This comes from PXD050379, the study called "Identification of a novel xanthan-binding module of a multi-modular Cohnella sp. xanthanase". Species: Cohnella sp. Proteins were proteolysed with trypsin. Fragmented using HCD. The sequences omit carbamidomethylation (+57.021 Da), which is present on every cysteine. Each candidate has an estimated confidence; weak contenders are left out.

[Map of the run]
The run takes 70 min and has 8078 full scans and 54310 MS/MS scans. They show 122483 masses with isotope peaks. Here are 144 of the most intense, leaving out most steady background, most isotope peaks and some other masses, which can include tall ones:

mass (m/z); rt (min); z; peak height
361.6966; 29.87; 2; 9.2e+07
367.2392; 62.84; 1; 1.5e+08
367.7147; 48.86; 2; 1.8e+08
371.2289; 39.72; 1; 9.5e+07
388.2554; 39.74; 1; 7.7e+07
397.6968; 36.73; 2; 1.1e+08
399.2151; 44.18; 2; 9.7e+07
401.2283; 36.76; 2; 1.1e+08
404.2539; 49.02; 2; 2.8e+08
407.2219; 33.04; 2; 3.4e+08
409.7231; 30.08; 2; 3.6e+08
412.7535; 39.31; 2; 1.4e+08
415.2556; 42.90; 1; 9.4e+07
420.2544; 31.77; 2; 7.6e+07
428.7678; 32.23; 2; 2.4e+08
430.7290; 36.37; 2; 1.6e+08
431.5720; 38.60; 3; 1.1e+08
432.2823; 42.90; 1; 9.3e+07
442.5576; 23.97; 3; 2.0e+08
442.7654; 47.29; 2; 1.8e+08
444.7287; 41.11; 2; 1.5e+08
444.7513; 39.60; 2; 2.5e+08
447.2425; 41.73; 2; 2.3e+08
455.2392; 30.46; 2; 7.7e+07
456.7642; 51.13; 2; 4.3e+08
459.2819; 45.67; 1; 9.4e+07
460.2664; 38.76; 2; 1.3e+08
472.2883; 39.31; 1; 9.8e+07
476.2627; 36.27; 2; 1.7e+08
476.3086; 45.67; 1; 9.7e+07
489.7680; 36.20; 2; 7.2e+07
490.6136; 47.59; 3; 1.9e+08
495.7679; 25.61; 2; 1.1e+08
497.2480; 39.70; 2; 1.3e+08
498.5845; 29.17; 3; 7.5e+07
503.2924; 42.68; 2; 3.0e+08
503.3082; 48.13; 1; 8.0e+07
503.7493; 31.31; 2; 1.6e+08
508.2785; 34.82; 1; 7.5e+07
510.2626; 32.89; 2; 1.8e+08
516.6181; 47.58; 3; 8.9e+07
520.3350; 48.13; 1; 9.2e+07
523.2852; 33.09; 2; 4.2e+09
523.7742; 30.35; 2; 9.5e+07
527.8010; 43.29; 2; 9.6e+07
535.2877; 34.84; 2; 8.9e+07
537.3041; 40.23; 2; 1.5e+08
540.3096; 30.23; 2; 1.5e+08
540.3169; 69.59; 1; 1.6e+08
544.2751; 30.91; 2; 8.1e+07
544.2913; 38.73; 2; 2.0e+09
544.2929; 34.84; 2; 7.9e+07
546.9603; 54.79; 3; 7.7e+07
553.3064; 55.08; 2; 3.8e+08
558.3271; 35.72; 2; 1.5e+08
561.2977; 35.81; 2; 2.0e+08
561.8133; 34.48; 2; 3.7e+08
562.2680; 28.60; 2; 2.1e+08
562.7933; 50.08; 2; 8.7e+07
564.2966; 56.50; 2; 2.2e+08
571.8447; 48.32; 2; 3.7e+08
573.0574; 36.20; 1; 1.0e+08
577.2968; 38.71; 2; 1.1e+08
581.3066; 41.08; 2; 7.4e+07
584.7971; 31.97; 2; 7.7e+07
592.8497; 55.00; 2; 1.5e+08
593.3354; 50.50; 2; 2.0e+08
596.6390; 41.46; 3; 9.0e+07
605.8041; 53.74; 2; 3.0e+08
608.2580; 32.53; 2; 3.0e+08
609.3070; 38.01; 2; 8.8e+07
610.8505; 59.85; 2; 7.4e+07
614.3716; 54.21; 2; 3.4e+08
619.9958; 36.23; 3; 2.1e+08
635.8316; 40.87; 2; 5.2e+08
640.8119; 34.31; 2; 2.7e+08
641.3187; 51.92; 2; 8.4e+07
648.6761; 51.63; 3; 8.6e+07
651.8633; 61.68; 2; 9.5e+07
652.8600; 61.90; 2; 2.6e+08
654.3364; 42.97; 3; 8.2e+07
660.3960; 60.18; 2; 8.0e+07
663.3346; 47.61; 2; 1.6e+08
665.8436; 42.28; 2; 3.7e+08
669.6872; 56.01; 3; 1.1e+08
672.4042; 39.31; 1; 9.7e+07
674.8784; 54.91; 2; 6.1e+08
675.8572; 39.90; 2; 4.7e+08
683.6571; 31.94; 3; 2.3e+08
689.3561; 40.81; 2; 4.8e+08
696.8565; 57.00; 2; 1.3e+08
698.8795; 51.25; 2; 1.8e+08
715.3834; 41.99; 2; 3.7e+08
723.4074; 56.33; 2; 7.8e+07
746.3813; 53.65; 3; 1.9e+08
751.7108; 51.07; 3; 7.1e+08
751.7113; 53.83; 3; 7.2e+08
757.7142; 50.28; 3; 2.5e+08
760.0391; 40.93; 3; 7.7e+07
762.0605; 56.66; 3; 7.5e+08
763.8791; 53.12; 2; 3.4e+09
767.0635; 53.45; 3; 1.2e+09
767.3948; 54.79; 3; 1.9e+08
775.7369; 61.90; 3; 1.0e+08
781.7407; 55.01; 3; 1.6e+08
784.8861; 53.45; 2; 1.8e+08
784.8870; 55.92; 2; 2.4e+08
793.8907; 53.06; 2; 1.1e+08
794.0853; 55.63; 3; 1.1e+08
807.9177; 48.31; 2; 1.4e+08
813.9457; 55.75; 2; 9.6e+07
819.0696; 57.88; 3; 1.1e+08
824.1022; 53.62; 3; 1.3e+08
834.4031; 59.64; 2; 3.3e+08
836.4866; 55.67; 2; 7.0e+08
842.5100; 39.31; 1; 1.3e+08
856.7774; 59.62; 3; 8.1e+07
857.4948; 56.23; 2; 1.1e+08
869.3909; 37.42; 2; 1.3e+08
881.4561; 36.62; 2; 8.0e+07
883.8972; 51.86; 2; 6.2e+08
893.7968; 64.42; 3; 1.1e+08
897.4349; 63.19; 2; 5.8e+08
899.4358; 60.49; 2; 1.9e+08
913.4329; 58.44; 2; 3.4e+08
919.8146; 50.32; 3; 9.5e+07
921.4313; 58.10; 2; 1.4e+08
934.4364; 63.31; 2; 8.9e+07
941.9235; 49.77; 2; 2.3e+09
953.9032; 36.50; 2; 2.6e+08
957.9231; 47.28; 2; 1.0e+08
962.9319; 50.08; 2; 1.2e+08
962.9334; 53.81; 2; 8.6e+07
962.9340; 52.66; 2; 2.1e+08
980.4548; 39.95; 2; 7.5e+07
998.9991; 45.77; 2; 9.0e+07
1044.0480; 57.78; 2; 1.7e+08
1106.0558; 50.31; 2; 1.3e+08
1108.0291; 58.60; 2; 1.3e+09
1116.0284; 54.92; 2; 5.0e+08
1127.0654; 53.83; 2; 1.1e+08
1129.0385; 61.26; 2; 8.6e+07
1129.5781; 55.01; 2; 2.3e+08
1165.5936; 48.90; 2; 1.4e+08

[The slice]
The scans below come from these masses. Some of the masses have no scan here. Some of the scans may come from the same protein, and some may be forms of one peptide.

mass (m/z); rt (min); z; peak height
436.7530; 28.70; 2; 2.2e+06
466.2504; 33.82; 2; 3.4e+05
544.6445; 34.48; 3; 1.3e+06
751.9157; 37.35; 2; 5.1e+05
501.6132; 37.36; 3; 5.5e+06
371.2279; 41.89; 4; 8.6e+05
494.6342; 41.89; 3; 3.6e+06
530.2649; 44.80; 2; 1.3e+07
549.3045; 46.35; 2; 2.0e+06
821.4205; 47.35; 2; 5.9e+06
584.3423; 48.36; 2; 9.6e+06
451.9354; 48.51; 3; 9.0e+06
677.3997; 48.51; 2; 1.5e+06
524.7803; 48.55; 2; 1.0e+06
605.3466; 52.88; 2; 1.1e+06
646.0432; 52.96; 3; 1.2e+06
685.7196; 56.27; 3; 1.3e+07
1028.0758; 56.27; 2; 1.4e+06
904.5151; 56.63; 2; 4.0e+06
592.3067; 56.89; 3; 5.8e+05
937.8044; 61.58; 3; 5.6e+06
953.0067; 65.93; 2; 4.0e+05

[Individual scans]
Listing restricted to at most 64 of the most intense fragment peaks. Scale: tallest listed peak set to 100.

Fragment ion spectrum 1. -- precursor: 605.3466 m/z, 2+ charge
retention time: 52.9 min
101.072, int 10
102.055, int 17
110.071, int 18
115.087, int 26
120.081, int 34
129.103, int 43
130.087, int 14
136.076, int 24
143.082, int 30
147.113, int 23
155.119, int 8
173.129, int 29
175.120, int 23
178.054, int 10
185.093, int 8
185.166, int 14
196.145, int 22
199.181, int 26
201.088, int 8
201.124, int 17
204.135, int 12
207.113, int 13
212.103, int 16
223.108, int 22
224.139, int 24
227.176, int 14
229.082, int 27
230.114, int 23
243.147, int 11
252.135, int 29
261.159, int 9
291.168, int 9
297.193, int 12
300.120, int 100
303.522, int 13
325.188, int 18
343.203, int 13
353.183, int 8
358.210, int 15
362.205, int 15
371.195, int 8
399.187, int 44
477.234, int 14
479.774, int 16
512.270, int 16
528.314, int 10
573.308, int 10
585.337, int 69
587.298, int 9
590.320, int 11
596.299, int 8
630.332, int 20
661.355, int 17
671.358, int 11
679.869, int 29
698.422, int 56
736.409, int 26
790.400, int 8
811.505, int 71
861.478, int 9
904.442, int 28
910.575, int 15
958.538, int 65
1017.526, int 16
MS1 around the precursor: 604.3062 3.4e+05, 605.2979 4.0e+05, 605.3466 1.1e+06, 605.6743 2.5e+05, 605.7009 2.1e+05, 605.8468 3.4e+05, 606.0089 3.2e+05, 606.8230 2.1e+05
What it could be:
1. [Acetyl]-ADAVLLGAVGGPK (confidence 0.90)
From: 3-isopropylmalate dehydrogenase (leuB, A0ABT6TKA6, Cohnella hashimotonis)
Identified fragments:
- b3, 300.12
- y9, 811.51
- y7, 585.34
- y8, 698.42
- b4, 399.19
- y1-H2O, 129.10
- b2, 229.08
- y1, 147.11
- GGP internal, 212.10
- b5, 512.27
- y4, 358.21
- y10, 910.58
- y1-NH3, 130.09
- y6, 528.31
- a4, 371.20
- a2, 201.09

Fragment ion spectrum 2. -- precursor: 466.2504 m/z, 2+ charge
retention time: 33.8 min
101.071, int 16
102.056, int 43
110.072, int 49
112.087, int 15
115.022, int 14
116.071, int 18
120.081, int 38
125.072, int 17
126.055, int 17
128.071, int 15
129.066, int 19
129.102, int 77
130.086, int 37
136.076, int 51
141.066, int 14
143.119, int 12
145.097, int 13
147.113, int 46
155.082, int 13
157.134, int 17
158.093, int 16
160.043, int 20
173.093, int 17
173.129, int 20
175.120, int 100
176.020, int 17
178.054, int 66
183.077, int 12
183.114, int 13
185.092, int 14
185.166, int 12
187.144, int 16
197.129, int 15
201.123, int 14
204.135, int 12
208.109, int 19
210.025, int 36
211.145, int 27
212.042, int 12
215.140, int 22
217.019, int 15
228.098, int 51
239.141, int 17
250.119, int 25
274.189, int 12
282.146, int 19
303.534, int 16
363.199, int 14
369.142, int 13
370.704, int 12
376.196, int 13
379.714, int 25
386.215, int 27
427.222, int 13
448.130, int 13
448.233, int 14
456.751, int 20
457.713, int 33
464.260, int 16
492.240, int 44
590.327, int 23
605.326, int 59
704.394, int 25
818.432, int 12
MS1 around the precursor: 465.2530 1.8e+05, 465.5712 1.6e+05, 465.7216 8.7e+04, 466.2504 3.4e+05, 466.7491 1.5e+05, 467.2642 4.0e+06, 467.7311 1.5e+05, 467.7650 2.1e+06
What it could be:
1. [Acetyl]-ANVLETSR (confidence 0.85)
2. none of these (confidence 0.15)
From: 3-isopropylmalate dehydrogenase (leuB, A0ABT6TKA6, Cohnella hashimotonis)
Identified fragments:
- y1, 175.12
- y5, 605.33
- b2, 228.10
- y4, 492.24
- imm E, 102.06
- y6, 704.39
- y1-NH3, 158.09
- imm R-NH3, 112.09
- y3, 363.20
- y7, 818.43

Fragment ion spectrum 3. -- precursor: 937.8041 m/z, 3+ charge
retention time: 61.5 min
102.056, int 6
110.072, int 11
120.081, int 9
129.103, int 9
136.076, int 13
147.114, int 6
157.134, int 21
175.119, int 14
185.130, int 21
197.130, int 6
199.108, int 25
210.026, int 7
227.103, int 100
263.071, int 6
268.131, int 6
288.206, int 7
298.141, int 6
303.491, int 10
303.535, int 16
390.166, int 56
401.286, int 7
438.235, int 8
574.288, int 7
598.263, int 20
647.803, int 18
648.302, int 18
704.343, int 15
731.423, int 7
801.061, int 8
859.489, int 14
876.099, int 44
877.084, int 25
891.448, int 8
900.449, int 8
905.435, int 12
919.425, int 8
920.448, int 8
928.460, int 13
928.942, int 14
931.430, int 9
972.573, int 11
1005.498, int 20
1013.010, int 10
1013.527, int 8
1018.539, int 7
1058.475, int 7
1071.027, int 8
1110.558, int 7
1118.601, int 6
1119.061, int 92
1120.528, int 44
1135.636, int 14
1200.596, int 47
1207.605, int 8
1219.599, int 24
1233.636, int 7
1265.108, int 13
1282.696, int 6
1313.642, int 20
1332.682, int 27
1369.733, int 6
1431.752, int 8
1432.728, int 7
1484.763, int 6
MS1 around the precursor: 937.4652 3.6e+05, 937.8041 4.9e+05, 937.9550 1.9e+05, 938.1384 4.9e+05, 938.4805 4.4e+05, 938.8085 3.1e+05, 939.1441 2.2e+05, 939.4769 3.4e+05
What it could be:
1. IAPEYPDVEVEHVLVDNCAMQLLR selected as M+1 (confidence 0.99)
From: a variant or close relative of 3-isopropylmalate dehydrogenase (leuB, A0ABT6TKA6, Cohnella hashimotonis)
Identified fragments:
- PE internal, 227.10
- y19++, 1119.06
- PEY internal, 390.17
- y20++, 1200.60
- y22+++, 876.10
- y9, 1120.53
- y11, 1332.68
- PE-CO internal, 199.11
- y10, 1219.60
- b2, 185.13
- a2, 157.13
- y22++, 1313.64
- y8, 1005.50
- y1, 175.12
- y21++, 1265.11
- imm Y, 136.08
- imm H, 110.07
- y17++, 1013.01
- y12, 1431.75
- y7, 891.45
- b5, 574.29
- y2, 288.21
- y19-NH3++, 1110.56
- y6, 731.42
- y3, 401.29
- imm E, 102.06
- APE internal, 298.14

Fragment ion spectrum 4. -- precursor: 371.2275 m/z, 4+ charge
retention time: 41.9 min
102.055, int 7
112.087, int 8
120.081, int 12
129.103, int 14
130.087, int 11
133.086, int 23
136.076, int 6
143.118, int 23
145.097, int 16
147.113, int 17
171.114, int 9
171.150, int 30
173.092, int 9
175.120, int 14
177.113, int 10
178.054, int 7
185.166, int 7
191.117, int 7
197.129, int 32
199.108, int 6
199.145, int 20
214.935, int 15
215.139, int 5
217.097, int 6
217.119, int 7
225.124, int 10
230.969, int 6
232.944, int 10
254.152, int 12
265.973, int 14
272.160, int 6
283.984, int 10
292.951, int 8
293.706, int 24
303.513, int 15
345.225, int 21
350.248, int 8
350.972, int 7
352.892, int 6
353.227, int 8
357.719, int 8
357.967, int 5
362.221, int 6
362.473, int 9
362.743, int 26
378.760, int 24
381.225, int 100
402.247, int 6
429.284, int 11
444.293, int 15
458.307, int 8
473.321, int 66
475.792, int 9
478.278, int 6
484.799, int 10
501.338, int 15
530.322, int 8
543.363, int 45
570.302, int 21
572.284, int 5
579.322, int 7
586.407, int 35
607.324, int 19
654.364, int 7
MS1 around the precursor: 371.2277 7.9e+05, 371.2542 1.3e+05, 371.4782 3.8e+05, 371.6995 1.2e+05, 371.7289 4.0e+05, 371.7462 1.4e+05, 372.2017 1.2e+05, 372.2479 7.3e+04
What it could be:
1. ELRPETGLLGIRK (confidence 0.99)
From: 3-isopropylmalate dehydrogenase (leuB, A0ABT6TKA6, Cohnella hashimotonis)
Identified fragments:
- b3-H2O, 381.23
- y4, 473.32
- y5, 586.41
- y5++, 293.71
- y7++, 378.76
- b5-H2O, 607.32
- y1, 147.11
- y1-H2O, 129.10
- TGL-H2O internal, 254.15
- y8++, 429.28
- y1-NH3, 130.09
- b2-H2O, 225.12
- y9-H2O++, 484.80
- y6++, 350.25
- imm R-NH3, 112.09
- b3-H2O++, 191.12
- a1, 102.06
- TGL internal, 272.16
- b4-H2O, 478.28
- a2, 215.14

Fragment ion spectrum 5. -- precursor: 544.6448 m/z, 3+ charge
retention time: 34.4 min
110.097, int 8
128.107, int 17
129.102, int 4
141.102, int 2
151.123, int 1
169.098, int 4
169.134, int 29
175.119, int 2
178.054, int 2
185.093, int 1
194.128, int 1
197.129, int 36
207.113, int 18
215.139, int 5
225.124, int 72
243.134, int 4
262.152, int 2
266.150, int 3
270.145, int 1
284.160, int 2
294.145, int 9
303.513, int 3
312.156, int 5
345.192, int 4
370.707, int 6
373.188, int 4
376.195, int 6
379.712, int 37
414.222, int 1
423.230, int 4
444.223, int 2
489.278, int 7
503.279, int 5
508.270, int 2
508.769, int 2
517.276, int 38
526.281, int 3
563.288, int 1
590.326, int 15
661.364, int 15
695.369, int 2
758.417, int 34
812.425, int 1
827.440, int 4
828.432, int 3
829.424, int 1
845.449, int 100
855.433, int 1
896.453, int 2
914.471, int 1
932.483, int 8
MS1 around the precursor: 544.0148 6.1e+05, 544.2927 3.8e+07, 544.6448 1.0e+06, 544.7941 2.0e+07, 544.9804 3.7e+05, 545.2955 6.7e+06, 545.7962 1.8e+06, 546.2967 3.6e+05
What it could be:
1. KLASVDKANVLETSR selected as M+1 (confidence 0.35)
2. none of these (confidence 0.65)
From: 3-isopropylmalate dehydrogenase (leuB, A0ABT6TKA6, Cohnella hashimotonis), if the peptide is right
Identified fragments:
- y3-H2O, 345.19
- y2, 262.15
- y1, 175.12
- y13++, 695.37

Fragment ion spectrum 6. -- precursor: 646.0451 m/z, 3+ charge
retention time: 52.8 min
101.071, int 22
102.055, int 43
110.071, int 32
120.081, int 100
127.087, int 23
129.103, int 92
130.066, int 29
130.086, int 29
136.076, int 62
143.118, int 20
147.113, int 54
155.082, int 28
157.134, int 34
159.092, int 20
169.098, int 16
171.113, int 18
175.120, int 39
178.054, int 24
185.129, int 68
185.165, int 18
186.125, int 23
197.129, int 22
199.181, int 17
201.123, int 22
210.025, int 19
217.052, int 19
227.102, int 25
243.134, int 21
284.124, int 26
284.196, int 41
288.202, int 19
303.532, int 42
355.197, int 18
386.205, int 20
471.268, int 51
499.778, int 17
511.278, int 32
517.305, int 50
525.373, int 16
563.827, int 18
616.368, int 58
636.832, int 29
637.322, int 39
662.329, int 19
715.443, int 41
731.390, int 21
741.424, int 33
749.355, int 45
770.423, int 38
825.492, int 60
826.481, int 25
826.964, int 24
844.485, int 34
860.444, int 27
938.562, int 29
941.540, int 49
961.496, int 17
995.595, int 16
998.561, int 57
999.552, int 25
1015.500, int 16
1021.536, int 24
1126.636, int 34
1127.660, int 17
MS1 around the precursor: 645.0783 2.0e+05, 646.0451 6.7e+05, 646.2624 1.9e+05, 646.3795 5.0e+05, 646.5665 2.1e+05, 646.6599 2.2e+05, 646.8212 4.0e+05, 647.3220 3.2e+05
What it could be:
1. KIAVIAGDGIGPEVVGEAIK (confidence 0.90)
From: 3-isopropylmalate dehydrogenase (leuB, A0ABT6TKA6, Cohnella hashimotonis)
Identified fragments:
- y1-H2O, 129.10
- b9, 825.49
- y6, 616.37
- y10, 998.56
- y1, 147.11
- y9++, 471.27
- y5, 517.31
- y9, 941.54
- imm E, 102.06
- y7, 715.44
- IAV internal, 284.20
- y8, 844.49
- b10, 938.56
- y1-NH3, 130.09
- GPE internal, 284.12
- y8-H2O, 826.48
- y10++, 499.78
- b11, 995.60
- b5, 525.37

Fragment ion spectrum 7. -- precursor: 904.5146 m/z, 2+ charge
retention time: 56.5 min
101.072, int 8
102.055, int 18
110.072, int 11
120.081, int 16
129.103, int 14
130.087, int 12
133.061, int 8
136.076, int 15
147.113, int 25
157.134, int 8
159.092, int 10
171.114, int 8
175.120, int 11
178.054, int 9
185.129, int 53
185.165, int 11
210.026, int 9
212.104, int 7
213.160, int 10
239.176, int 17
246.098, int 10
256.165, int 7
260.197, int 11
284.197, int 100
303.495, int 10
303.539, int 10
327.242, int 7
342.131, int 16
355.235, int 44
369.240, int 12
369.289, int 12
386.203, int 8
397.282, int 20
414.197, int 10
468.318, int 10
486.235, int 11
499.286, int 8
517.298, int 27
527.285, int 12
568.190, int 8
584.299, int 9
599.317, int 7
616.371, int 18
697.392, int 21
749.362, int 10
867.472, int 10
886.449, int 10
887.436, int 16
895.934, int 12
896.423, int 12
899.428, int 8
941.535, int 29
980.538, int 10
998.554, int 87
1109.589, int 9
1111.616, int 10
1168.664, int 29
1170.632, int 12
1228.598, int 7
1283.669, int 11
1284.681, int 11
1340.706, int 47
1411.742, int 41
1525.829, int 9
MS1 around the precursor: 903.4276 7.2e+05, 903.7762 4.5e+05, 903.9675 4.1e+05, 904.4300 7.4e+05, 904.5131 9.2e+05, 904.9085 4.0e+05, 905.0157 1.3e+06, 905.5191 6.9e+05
Relative to scan 6, the neutral mass is about 128.10 Da lighter. Shared peaks include scan 6's y1, y5, y6, y9 and y10. Shifted by that mass: scan 6's b5 to 397.28 (b4 here), b9 to 697.39 (b8 here).
What it could be:
1. IAVIAGDGIGPEVVGEAIK (confidence 0.99)
From: 3-isopropylmalate dehydrogenase (leuB, A0ABT6TKA6, Cohnella hashimotonis)
Identified fragments:
- b3, 284.20
- y10, 998.55
- b2, 185.13
- y14, 1340.71
- AVIA internal, 355.24
- y15, 1411.74
- y9, 941.54
- y12, 1168.66
- y5, 517.30
- y1, 147.11
- b8, 697.39
- b4, 397.28
- y6, 616.37
- imm E, 102.06
- y1-H2O, 129.10
- y1-NH3, 130.09
- a4, 369.29
- y2, 260.20
- VI-CO internal, 185.17
- VI internal, 213.16
- y10-H2O, 980.54
- b5, 468.32
- AV internal, 171.11
- y5-H2O, 499.29
- a2, 157.13
- VVG internal, 256.17

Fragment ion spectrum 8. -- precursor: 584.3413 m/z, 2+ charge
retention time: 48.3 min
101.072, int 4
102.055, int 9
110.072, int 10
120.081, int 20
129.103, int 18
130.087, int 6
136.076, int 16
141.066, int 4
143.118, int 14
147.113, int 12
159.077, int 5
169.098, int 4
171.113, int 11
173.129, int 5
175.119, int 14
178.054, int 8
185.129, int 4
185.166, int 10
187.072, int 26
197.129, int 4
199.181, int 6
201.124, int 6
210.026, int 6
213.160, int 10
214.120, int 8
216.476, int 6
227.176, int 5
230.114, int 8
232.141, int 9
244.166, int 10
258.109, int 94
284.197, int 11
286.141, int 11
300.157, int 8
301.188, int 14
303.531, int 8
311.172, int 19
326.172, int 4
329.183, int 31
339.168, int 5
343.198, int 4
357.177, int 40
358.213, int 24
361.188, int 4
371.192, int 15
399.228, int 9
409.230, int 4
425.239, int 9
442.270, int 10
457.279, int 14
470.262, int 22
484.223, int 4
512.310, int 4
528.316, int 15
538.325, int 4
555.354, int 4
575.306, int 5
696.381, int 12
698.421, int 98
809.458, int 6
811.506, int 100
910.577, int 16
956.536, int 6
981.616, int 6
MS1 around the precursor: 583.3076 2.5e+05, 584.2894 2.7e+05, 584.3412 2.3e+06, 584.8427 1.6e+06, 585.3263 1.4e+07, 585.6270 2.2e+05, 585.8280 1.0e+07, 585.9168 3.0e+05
Against scan 1, this peptide measures about 42.01 Da lighter. Recurring here: that scan's y1, y4, y6, y8, y9 and y10. Shifted by that mass: scan 1's b2 to 187.07, b3 to 258.11, b4 to 357.18, b5 to 470.26.
What it could be:
1. ADAVLLGAVGGPK (confidence 0.99)
From: 3-isopropylmalate dehydrogenase (leuB, A0ABT6TKA6, Cohnella hashimotonis)
Identified fragments:
- y9, 811.51
- y8, 698.42
- b3, 258.11
- b4, 357.18
- a4, 329.18
- b2, 187.07
- y4, 358.21
- b5, 470.26
- VGGP internal, 311.17
- y1-H2O, 129.10
- y10, 910.58
- y6, 528.32
- y5, 457.28
- AV-CO internal, 143.12
- y3, 301.19
- y1, 147.11
- DAV internal, 286.14
- AV internal, 171.11
- AVL internal, 284.20
- VL-CO internal, 185.17
- y2, 244.17
- a5, 442.27
- VL internal, 213.16
- DAVL internal, 399.23
- a3, 230.11
- y11, 981.62
- y1-NH3, 130.09
- LL-CO internal, 199.18
- b4-H2O, 339.17
- a2, 159.08
- LL internal, 227.18
Likely interfering peptide: GGVFLLVHDGR, charge 2, m/z 585.33; its peaks: y1 175.12, b3 214.12, y2 232.14, b4 361.19, y6 696.38, y8 956.54

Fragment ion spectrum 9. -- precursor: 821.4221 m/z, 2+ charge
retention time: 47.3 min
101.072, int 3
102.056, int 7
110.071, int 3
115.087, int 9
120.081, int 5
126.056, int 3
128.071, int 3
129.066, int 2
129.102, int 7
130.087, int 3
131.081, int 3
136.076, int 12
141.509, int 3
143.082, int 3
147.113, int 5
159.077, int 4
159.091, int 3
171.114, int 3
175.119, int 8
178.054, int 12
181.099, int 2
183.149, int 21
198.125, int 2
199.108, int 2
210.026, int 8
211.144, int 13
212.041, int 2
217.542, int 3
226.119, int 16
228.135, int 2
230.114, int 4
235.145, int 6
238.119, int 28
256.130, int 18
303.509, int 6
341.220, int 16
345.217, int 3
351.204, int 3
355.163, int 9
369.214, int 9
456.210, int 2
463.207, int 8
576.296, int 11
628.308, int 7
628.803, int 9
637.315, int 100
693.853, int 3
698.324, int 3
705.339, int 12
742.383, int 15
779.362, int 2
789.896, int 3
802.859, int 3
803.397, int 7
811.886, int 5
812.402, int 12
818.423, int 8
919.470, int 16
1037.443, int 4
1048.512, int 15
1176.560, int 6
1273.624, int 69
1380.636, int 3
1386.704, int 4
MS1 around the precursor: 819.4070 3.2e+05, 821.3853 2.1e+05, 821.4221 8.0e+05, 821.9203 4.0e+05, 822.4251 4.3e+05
What it could be: unknown

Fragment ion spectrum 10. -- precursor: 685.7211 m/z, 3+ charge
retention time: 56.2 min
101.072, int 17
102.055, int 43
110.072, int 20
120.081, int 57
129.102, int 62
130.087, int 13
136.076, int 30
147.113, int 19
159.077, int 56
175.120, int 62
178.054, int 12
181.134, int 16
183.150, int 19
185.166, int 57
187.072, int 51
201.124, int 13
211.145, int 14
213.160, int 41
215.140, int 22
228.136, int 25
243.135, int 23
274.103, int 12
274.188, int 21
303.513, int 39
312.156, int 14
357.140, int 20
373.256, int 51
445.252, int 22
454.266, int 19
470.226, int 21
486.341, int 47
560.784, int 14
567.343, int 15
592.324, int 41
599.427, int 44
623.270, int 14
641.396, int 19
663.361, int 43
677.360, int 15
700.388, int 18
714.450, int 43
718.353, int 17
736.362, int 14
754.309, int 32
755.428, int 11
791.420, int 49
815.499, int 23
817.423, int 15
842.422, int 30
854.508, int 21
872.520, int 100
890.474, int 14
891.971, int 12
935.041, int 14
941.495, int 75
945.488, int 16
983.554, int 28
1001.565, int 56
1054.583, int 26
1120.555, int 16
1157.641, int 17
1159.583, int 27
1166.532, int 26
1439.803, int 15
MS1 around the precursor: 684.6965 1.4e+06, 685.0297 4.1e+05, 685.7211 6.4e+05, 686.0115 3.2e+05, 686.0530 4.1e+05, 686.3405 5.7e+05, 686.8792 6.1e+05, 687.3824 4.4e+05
What it could be:
1. DASTLKPEVLEGTDLIVVR (confidence 0.99)
From: 3-isopropylmalate dehydrogenase (leuB, A0ABT6TKA6, Cohnella hashimotonis)
Identified fragments:
- y8, 872.52
- b9, 941.50
- y1, 175.12
- VL-CO internal, 185.17
- a2, 159.08
- y9, 1001.57
- b2, 187.07
- y3, 373.26
- y4, 486.34
- y5, 599.43
- imm E, 102.06
- y6, 714.45
- VL internal, 213.16
- b8, 842.42
- y9-H2O, 983.55
- b10, 1054.58
- LE internal, 243.14
- y7, 815.50
- TL internal, 215.14
- b5-H2O, 470.23
- y2, 274.19
- y8-H2O, 854.51
- b4-H2O, 357.14
- KPEV internal, 454.27
- y13, 1439.80
- y17++, 935.04
- b3, 274.10

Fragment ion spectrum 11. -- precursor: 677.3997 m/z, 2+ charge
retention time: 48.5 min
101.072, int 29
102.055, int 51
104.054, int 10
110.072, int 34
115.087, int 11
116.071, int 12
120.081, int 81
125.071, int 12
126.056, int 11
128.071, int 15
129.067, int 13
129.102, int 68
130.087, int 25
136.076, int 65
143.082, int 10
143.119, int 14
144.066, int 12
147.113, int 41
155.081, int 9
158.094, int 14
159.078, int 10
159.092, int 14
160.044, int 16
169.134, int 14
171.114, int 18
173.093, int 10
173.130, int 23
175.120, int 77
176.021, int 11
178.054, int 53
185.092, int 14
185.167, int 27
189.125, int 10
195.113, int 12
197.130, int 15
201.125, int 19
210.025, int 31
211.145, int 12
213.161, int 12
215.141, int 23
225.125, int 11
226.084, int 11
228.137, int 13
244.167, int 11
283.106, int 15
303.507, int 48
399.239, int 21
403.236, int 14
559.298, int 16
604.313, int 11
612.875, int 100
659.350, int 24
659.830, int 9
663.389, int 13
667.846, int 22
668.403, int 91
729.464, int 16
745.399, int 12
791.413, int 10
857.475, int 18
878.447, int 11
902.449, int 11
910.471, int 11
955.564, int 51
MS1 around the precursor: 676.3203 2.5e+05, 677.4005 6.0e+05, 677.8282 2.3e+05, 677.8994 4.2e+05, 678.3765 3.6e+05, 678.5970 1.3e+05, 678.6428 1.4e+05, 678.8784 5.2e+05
What it could be:
1. ELRPETGLLGIR (confidence 0.90)
From: 3-isopropylmalate dehydrogenase (leuB, A0ABT6TKA6, Cohnella hashimotonis)
Identified fragments:
- y11++, 612.88
- precursor-H2O++, 668.40
- y1, 175.12
- y9, 955.56
- a1, 102.06
- a2, 215.14
- b3, 399.24
- y7, 729.46
- y1-NH3, 158.09
- b2-H2O, 225.13

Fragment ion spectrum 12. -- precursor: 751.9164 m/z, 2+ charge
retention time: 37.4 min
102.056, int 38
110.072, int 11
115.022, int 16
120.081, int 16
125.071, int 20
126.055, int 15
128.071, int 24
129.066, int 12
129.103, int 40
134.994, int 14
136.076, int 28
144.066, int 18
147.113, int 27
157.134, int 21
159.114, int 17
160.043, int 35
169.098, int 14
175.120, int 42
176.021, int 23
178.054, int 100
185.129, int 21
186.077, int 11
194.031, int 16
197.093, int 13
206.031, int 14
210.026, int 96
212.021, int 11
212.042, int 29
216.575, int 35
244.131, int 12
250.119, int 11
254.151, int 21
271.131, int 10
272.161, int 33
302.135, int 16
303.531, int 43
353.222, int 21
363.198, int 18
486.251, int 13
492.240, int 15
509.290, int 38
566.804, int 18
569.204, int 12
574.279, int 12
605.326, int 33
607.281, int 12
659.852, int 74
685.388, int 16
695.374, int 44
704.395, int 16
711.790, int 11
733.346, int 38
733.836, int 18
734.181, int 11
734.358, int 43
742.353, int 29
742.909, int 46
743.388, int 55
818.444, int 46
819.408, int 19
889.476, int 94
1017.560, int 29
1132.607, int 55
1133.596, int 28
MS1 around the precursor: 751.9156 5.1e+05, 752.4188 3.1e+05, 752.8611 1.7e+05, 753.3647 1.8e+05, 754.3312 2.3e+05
Compared with scan 2, this peptide measures about 571.33 Da heavier. The peaks in common include scan 2's y1, y3, y4, y5, y6 and y7.
What it could be:
1. LASVDKANVLETSR (confidence 0.99)
From: 3-isopropylmalate dehydrogenase (leuB, A0ABT6TKA6, Cohnella hashimotonis)
Identified fragments:
- y8, 889.48
- y12++, 659.85
- y10, 1132.61
- y7, 818.44
- precursor-H2O++, 742.91
- y13++, 695.37
- y1, 175.12
- imm E, 102.06
- y9++, 509.29
- b3, 272.16
- y5, 605.33
- y9, 1017.56
- b3-H2O, 254.15
- b2, 185.13
- b4-H2O, 353.22
- a2, 157.13
- y10++, 566.80
- y3, 363.20
- SVD internal, 302.14
- b7, 685.39
- y6, 704.40
- y4, 492.24
- b5, 486.25
- DK internal, 244.13

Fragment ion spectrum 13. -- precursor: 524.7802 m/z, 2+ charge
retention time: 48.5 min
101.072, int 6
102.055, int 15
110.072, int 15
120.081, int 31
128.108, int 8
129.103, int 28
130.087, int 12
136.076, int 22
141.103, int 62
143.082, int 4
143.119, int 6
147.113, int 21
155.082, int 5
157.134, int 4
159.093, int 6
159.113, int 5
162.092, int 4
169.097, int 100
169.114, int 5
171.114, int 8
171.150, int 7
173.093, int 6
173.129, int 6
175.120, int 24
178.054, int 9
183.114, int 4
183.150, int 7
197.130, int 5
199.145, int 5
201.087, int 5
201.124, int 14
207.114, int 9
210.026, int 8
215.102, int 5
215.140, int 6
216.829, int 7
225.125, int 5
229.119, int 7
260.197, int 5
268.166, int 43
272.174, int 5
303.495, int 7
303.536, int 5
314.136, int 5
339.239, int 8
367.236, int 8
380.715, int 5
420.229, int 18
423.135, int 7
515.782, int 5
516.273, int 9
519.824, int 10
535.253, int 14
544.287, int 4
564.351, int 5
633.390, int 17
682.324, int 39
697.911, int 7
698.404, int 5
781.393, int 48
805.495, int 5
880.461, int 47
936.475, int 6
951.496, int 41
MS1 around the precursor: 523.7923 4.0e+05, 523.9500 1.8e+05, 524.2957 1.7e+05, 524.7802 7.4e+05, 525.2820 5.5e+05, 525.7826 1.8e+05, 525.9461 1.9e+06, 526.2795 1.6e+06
What it could be:
1. PAVVFDCLK (confidence 0.99)
From: 3-isopropylmalate dehydrogenase (leuB, A0ABT6TKA6, Cohnella hashimotonis)
Identified fragments:
- b2, 169.10
- a2, 141.10
- y6, 781.39
- y7, 880.46
- b3, 268.17
- y8, 951.50
- y5, 682.32
- imm F, 120.08
- y1-H2O, 129.10
- y1, 147.11
- y3, 420.23
- y4, 535.25
- y1-NH3, 130.09
- b4, 367.24
- a4, 339.24
- AV internal, 171.11
- VV-CO internal, 171.15
- FDC internal, 423.14
- AV-CO internal, 143.12
- y2, 260.20
- VV internal, 199.15

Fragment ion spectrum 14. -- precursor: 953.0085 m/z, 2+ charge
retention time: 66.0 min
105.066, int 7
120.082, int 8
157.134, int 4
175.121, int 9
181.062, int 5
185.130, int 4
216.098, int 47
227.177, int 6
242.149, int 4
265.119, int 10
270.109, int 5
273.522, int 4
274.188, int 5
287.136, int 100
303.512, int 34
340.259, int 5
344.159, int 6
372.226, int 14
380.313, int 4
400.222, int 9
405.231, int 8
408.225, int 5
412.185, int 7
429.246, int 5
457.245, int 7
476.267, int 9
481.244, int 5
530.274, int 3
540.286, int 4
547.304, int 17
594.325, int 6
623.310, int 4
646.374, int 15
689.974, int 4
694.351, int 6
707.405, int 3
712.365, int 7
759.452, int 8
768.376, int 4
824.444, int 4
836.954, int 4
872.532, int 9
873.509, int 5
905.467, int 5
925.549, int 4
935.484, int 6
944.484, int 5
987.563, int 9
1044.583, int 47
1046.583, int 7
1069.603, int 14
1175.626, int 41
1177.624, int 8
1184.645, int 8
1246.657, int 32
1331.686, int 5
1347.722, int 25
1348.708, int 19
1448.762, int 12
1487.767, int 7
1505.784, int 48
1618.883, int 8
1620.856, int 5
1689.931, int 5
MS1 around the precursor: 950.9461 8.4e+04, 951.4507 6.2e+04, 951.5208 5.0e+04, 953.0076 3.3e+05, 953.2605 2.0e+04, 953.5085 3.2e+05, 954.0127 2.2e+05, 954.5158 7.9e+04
What it could be:
1. SQAIGTTAMGDLIVAAMVR (confidence 0.99)
From: 3-isopropylmalate dehydrogenase (leuB, A0ABT6TKA6, Cohnella hashimotonis)
Identified fragments:
- b3, 287.14
- y15, 1505.78
- y10, 1044.58
- b2, 216.10
- y11, 1175.63
- y12, 1246.66
- y13, 1347.72
- y5, 547.30
- y6, 646.37
- a4, 372.23
- y14, 1448.76
- b4, 400.22
- y9, 987.56
- y8, 872.53
- y4, 476.27
- y1, 175.12
- y7, 759.45
- y16, 1618.88
- y3, 405.23
- b8-H2O, 712.37
- b5, 457.25
- y15-H2O, 1487.77
- LI internal, 227.18
- y17, 1689.93
- b3-NH3, 270.11
- precursor-NH3++, 944.48
- y2, 274.19
- a5, 429.25
- y17-NH3++, 836.95
- AI-CO internal, 157.13
- AI internal, 185.13
- b6-H2O, 540.29
- AIG internal, 242.15
- y5-NH3, 530.27

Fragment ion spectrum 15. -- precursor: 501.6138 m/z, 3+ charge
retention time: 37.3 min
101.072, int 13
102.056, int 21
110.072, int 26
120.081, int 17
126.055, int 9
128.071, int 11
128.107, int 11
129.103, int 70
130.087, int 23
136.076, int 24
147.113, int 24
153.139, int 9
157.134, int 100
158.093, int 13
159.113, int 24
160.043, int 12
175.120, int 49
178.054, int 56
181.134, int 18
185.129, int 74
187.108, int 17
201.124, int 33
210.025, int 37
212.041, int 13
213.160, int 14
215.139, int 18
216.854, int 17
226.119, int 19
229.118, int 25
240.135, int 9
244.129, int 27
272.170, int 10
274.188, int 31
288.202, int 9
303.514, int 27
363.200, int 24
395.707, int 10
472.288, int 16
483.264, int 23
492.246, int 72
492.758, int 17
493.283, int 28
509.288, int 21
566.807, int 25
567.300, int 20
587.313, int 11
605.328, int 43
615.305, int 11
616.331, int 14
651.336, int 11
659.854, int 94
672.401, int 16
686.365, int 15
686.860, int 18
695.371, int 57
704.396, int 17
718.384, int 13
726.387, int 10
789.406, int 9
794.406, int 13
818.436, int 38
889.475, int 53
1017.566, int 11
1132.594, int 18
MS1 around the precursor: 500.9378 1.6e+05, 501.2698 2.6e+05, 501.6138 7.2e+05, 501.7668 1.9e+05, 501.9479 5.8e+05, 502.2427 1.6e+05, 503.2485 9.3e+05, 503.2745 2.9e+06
The same neutral mass as scan 12, at another charge and at about the same time. Shared peaks include that scan's y7, y8, y9, y9++, y10, y10++, y12++ and y13++.
What it could be:
1. LASVDKANVLETSR (confidence 0.99)
From: 3-isopropylmalate dehydrogenase (leuB, A0ABT6TKA6, Cohnella hashimotonis)
Identified fragments:
- a2, 157.13
- y12++, 659.85
- b2, 185.13
- y4, 492.25
- y13++, 695.37
- y8, 889.48
- y1, 175.12
- y5, 605.33
- y7, 818.44
- DK internal, 244.13
- y10++, 566.81
- y3, 363.20
- SV-CO internal, 159.11
- imm E, 102.06
- y9++, 509.29
- y10, 1132.59
- y13-NH3++, 686.86
- y6, 704.40
- SV internal, 187.11
- y13-H2O++, 686.37
- y11++, 616.33
- VL internal, 213.16
- y1-NH3, 158.09
- y5-H2O, 587.31
- y12-NH3++, 651.34
- y9, 1017.57

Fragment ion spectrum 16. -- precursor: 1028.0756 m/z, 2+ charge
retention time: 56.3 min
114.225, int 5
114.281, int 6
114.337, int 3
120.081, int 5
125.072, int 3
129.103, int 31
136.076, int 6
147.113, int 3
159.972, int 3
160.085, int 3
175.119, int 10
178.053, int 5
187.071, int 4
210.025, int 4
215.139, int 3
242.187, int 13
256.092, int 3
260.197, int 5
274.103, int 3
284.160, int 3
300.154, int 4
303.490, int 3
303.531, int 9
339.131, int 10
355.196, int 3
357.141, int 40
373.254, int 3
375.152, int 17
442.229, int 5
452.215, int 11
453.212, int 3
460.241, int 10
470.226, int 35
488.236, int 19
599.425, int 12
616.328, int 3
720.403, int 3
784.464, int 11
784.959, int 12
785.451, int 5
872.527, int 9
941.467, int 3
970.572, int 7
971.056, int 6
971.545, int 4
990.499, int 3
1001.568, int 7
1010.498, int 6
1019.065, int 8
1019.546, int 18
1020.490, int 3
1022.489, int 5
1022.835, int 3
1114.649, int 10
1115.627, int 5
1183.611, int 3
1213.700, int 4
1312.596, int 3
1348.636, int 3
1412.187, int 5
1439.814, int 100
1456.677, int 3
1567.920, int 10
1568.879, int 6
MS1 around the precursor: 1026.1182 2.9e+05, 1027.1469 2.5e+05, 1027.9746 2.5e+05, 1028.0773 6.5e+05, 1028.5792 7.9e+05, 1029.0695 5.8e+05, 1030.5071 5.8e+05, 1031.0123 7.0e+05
The same neutral mass as scan 10, at another charge and at about the same time. Shared peaks include that scan's b2, b3, y1, y3, y5, y8, y9 and y13.
What it could be:
1. DASTLKPEVLEGTDLIVVR (confidence 0.99)
From: 3-isopropylmalate dehydrogenase (leuB, A0ABT6TKA6, Cohnella hashimotonis)
Identified fragments:
- y13, 1439.81
- b4-H2O, 357.14
- b5-H2O, 470.23
- b5, 488.24
- precursor-NH3++, 1019.55
- b4, 375.15
- LK internal, 242.19
- y14++ isotope, 784.96
- y5, 599.43
- y14++, 784.46
- y10, 1114.65
- y14, 1567.92
- a5, 460.24
- y1, 175.12
- y8, 872.53
- precursor-H2O++, 1019.07
- y9, 1001.57
- y18++, 970.57
- y11, 1213.70
- LEG internal, 300.15
- b2, 187.07
- b3-H2O, 256.09
- y13++, 720.40
- b6, 616.33
- y3, 373.25
- b3, 274.10
- KPE internal, 355.20
- b11, 1183.61
- TL internal, 215.14

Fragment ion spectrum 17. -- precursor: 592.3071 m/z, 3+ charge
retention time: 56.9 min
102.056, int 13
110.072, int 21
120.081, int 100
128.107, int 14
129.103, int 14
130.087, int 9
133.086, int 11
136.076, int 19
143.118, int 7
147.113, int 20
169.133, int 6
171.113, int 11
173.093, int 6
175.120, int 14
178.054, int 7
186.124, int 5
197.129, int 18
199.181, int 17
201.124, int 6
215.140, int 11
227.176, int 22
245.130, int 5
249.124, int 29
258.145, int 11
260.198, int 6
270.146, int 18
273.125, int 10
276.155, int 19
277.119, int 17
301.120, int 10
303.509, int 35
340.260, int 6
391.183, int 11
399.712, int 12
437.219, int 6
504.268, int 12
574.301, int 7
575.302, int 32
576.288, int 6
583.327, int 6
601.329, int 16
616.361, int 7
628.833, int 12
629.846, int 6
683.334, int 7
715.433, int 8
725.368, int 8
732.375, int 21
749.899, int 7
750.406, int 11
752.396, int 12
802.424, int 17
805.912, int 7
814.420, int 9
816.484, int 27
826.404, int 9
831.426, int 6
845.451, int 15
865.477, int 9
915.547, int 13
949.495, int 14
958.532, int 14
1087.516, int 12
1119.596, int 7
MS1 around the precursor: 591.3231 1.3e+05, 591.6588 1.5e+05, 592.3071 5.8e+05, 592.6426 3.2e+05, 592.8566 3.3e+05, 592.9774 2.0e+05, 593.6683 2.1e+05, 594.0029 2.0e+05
What it could be:
1. FELEHGLFGGIAIDEK (confidence 0.99)
From: 3-isopropylmalate dehydrogenase (leuB, A0ABT6TKA6, Cohnella hashimotonis)
Identified fragments:
- imm F, 120.08
- y5, 575.30
- a2, 249.12
- imm H, 110.07
- y1, 147.11
- y2, 276.16
- b2, 277.12
- y8, 802.42
- y9, 949.50
- y1-H2O, 129.10
- imm E, 102.06
- y4, 504.27
- b10, 1087.52
- y12++, 628.83
- y3, 391.18
- y14++ isotope, 750.41
- y2-H2O, 258.15
- GL internal, 171.11
- y1-NH3, 130.09
- b7, 826.40
- y15++, 814.42
- GL-CO internal, 143.12
- y11, 1119.60
- y14++, 749.90
- y15-NH3++, 805.91
Likely interfering peptide: ILLLMGPVSGGK, charge 2, m/z 592.86; its peaks: b2 227.18, b3 340.26, y7 601.33, y8 732.38, y9 845.45, y10 958.53

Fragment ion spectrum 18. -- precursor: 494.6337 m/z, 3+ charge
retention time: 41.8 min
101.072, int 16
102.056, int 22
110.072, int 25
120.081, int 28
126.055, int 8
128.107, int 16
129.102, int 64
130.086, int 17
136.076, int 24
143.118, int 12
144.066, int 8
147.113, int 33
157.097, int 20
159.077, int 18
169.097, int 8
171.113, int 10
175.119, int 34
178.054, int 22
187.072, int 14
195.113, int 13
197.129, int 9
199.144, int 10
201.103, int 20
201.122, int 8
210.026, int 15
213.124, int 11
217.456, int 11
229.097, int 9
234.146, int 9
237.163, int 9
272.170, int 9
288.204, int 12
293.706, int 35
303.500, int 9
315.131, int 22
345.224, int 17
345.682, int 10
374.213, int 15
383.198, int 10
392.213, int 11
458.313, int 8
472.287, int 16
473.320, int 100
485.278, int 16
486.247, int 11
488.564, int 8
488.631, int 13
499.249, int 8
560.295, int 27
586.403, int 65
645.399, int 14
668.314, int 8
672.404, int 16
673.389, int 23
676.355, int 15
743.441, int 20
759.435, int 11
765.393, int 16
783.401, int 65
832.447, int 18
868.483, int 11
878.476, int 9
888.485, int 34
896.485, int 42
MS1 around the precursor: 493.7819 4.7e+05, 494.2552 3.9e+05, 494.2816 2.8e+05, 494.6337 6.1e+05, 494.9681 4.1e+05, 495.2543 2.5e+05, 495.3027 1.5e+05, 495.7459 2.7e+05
The same neutral mass as scan 4, at another charge and at about the same time. Shared peaks include that scan's y1, y4, y5 and y5++.
What it could be:
1. ELRPETGLLGIRK (confidence 0.90)
From: 3-isopropylmalate dehydrogenase (leuB, A0ABT6TKA6, Cohnella hashimotonis)
Identified fragments:
- y4, 473.32
- y5, 586.40
- b7, 783.40
- y1-H2O, 129.10
- b8, 896.49
- y5++, 293.71
- y1, 147.11
- a1, 102.06
- y1-NH3, 130.09
- b7-H2O, 765.39
- precursor-H2O+++, 488.63
- b7-H2O++, 383.20
- y4++, 237.16
- b8-H2O, 878.48

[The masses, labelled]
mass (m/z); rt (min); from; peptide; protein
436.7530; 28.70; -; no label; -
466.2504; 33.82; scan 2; [Acetyl]-ANVLETSR; leuB
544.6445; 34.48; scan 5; KLASVDKANVLETSR selected as M+1 (only a guess); leuB, if the peptide is right
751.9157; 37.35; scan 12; LASVDKANVLETSR; leuB
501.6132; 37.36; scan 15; LASVDKANVLETSR; leuB
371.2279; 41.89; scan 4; ELRPETGLLGIRK; leuB
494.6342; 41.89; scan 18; ELRPETGLLGIRK; leuB
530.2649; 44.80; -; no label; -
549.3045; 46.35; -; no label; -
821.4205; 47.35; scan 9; no label; -
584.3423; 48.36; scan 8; ADAVLLGAVGGPK; leuB
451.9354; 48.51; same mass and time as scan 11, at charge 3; ELRPETGLLGIR; leuB
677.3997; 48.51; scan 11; ELRPETGLLGIR; leuB
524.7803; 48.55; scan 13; PAVVFDCLK; leuB
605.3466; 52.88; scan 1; [Acetyl]-ADAVLLGAVGGPK; leuB
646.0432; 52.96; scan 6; KIAVIAGDGIGPEVVGEAIK; leuB
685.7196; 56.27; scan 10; DASTLKPEVLEGTDLIVVR; leuB
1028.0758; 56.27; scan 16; DASTLKPEVLEGTDLIVVR; leuB
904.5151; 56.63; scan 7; IAVIAGDGIGPEVVGEAIK; leuB
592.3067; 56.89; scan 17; FELEHGLFGGIAIDEK; leuB
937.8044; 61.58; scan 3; IAPEYPDVEVEHVLVDNCAMQLLR selected as M+1; a variant or close relative of leuB
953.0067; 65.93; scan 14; SQAIGTTAMGDLIVAAMVR; leuB

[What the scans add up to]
- Scans 1, 2, 3, 4, 6, 7, 8, 10, 11, 12, 13, 14, 15, 16, 17 and 18: 12 peptides of 3-isopropylmalate dehydrogenase (leuB, A0ABT6TKA6, Cohnella hashimotonis) or of its close relatives. Scan 5 may belong here too.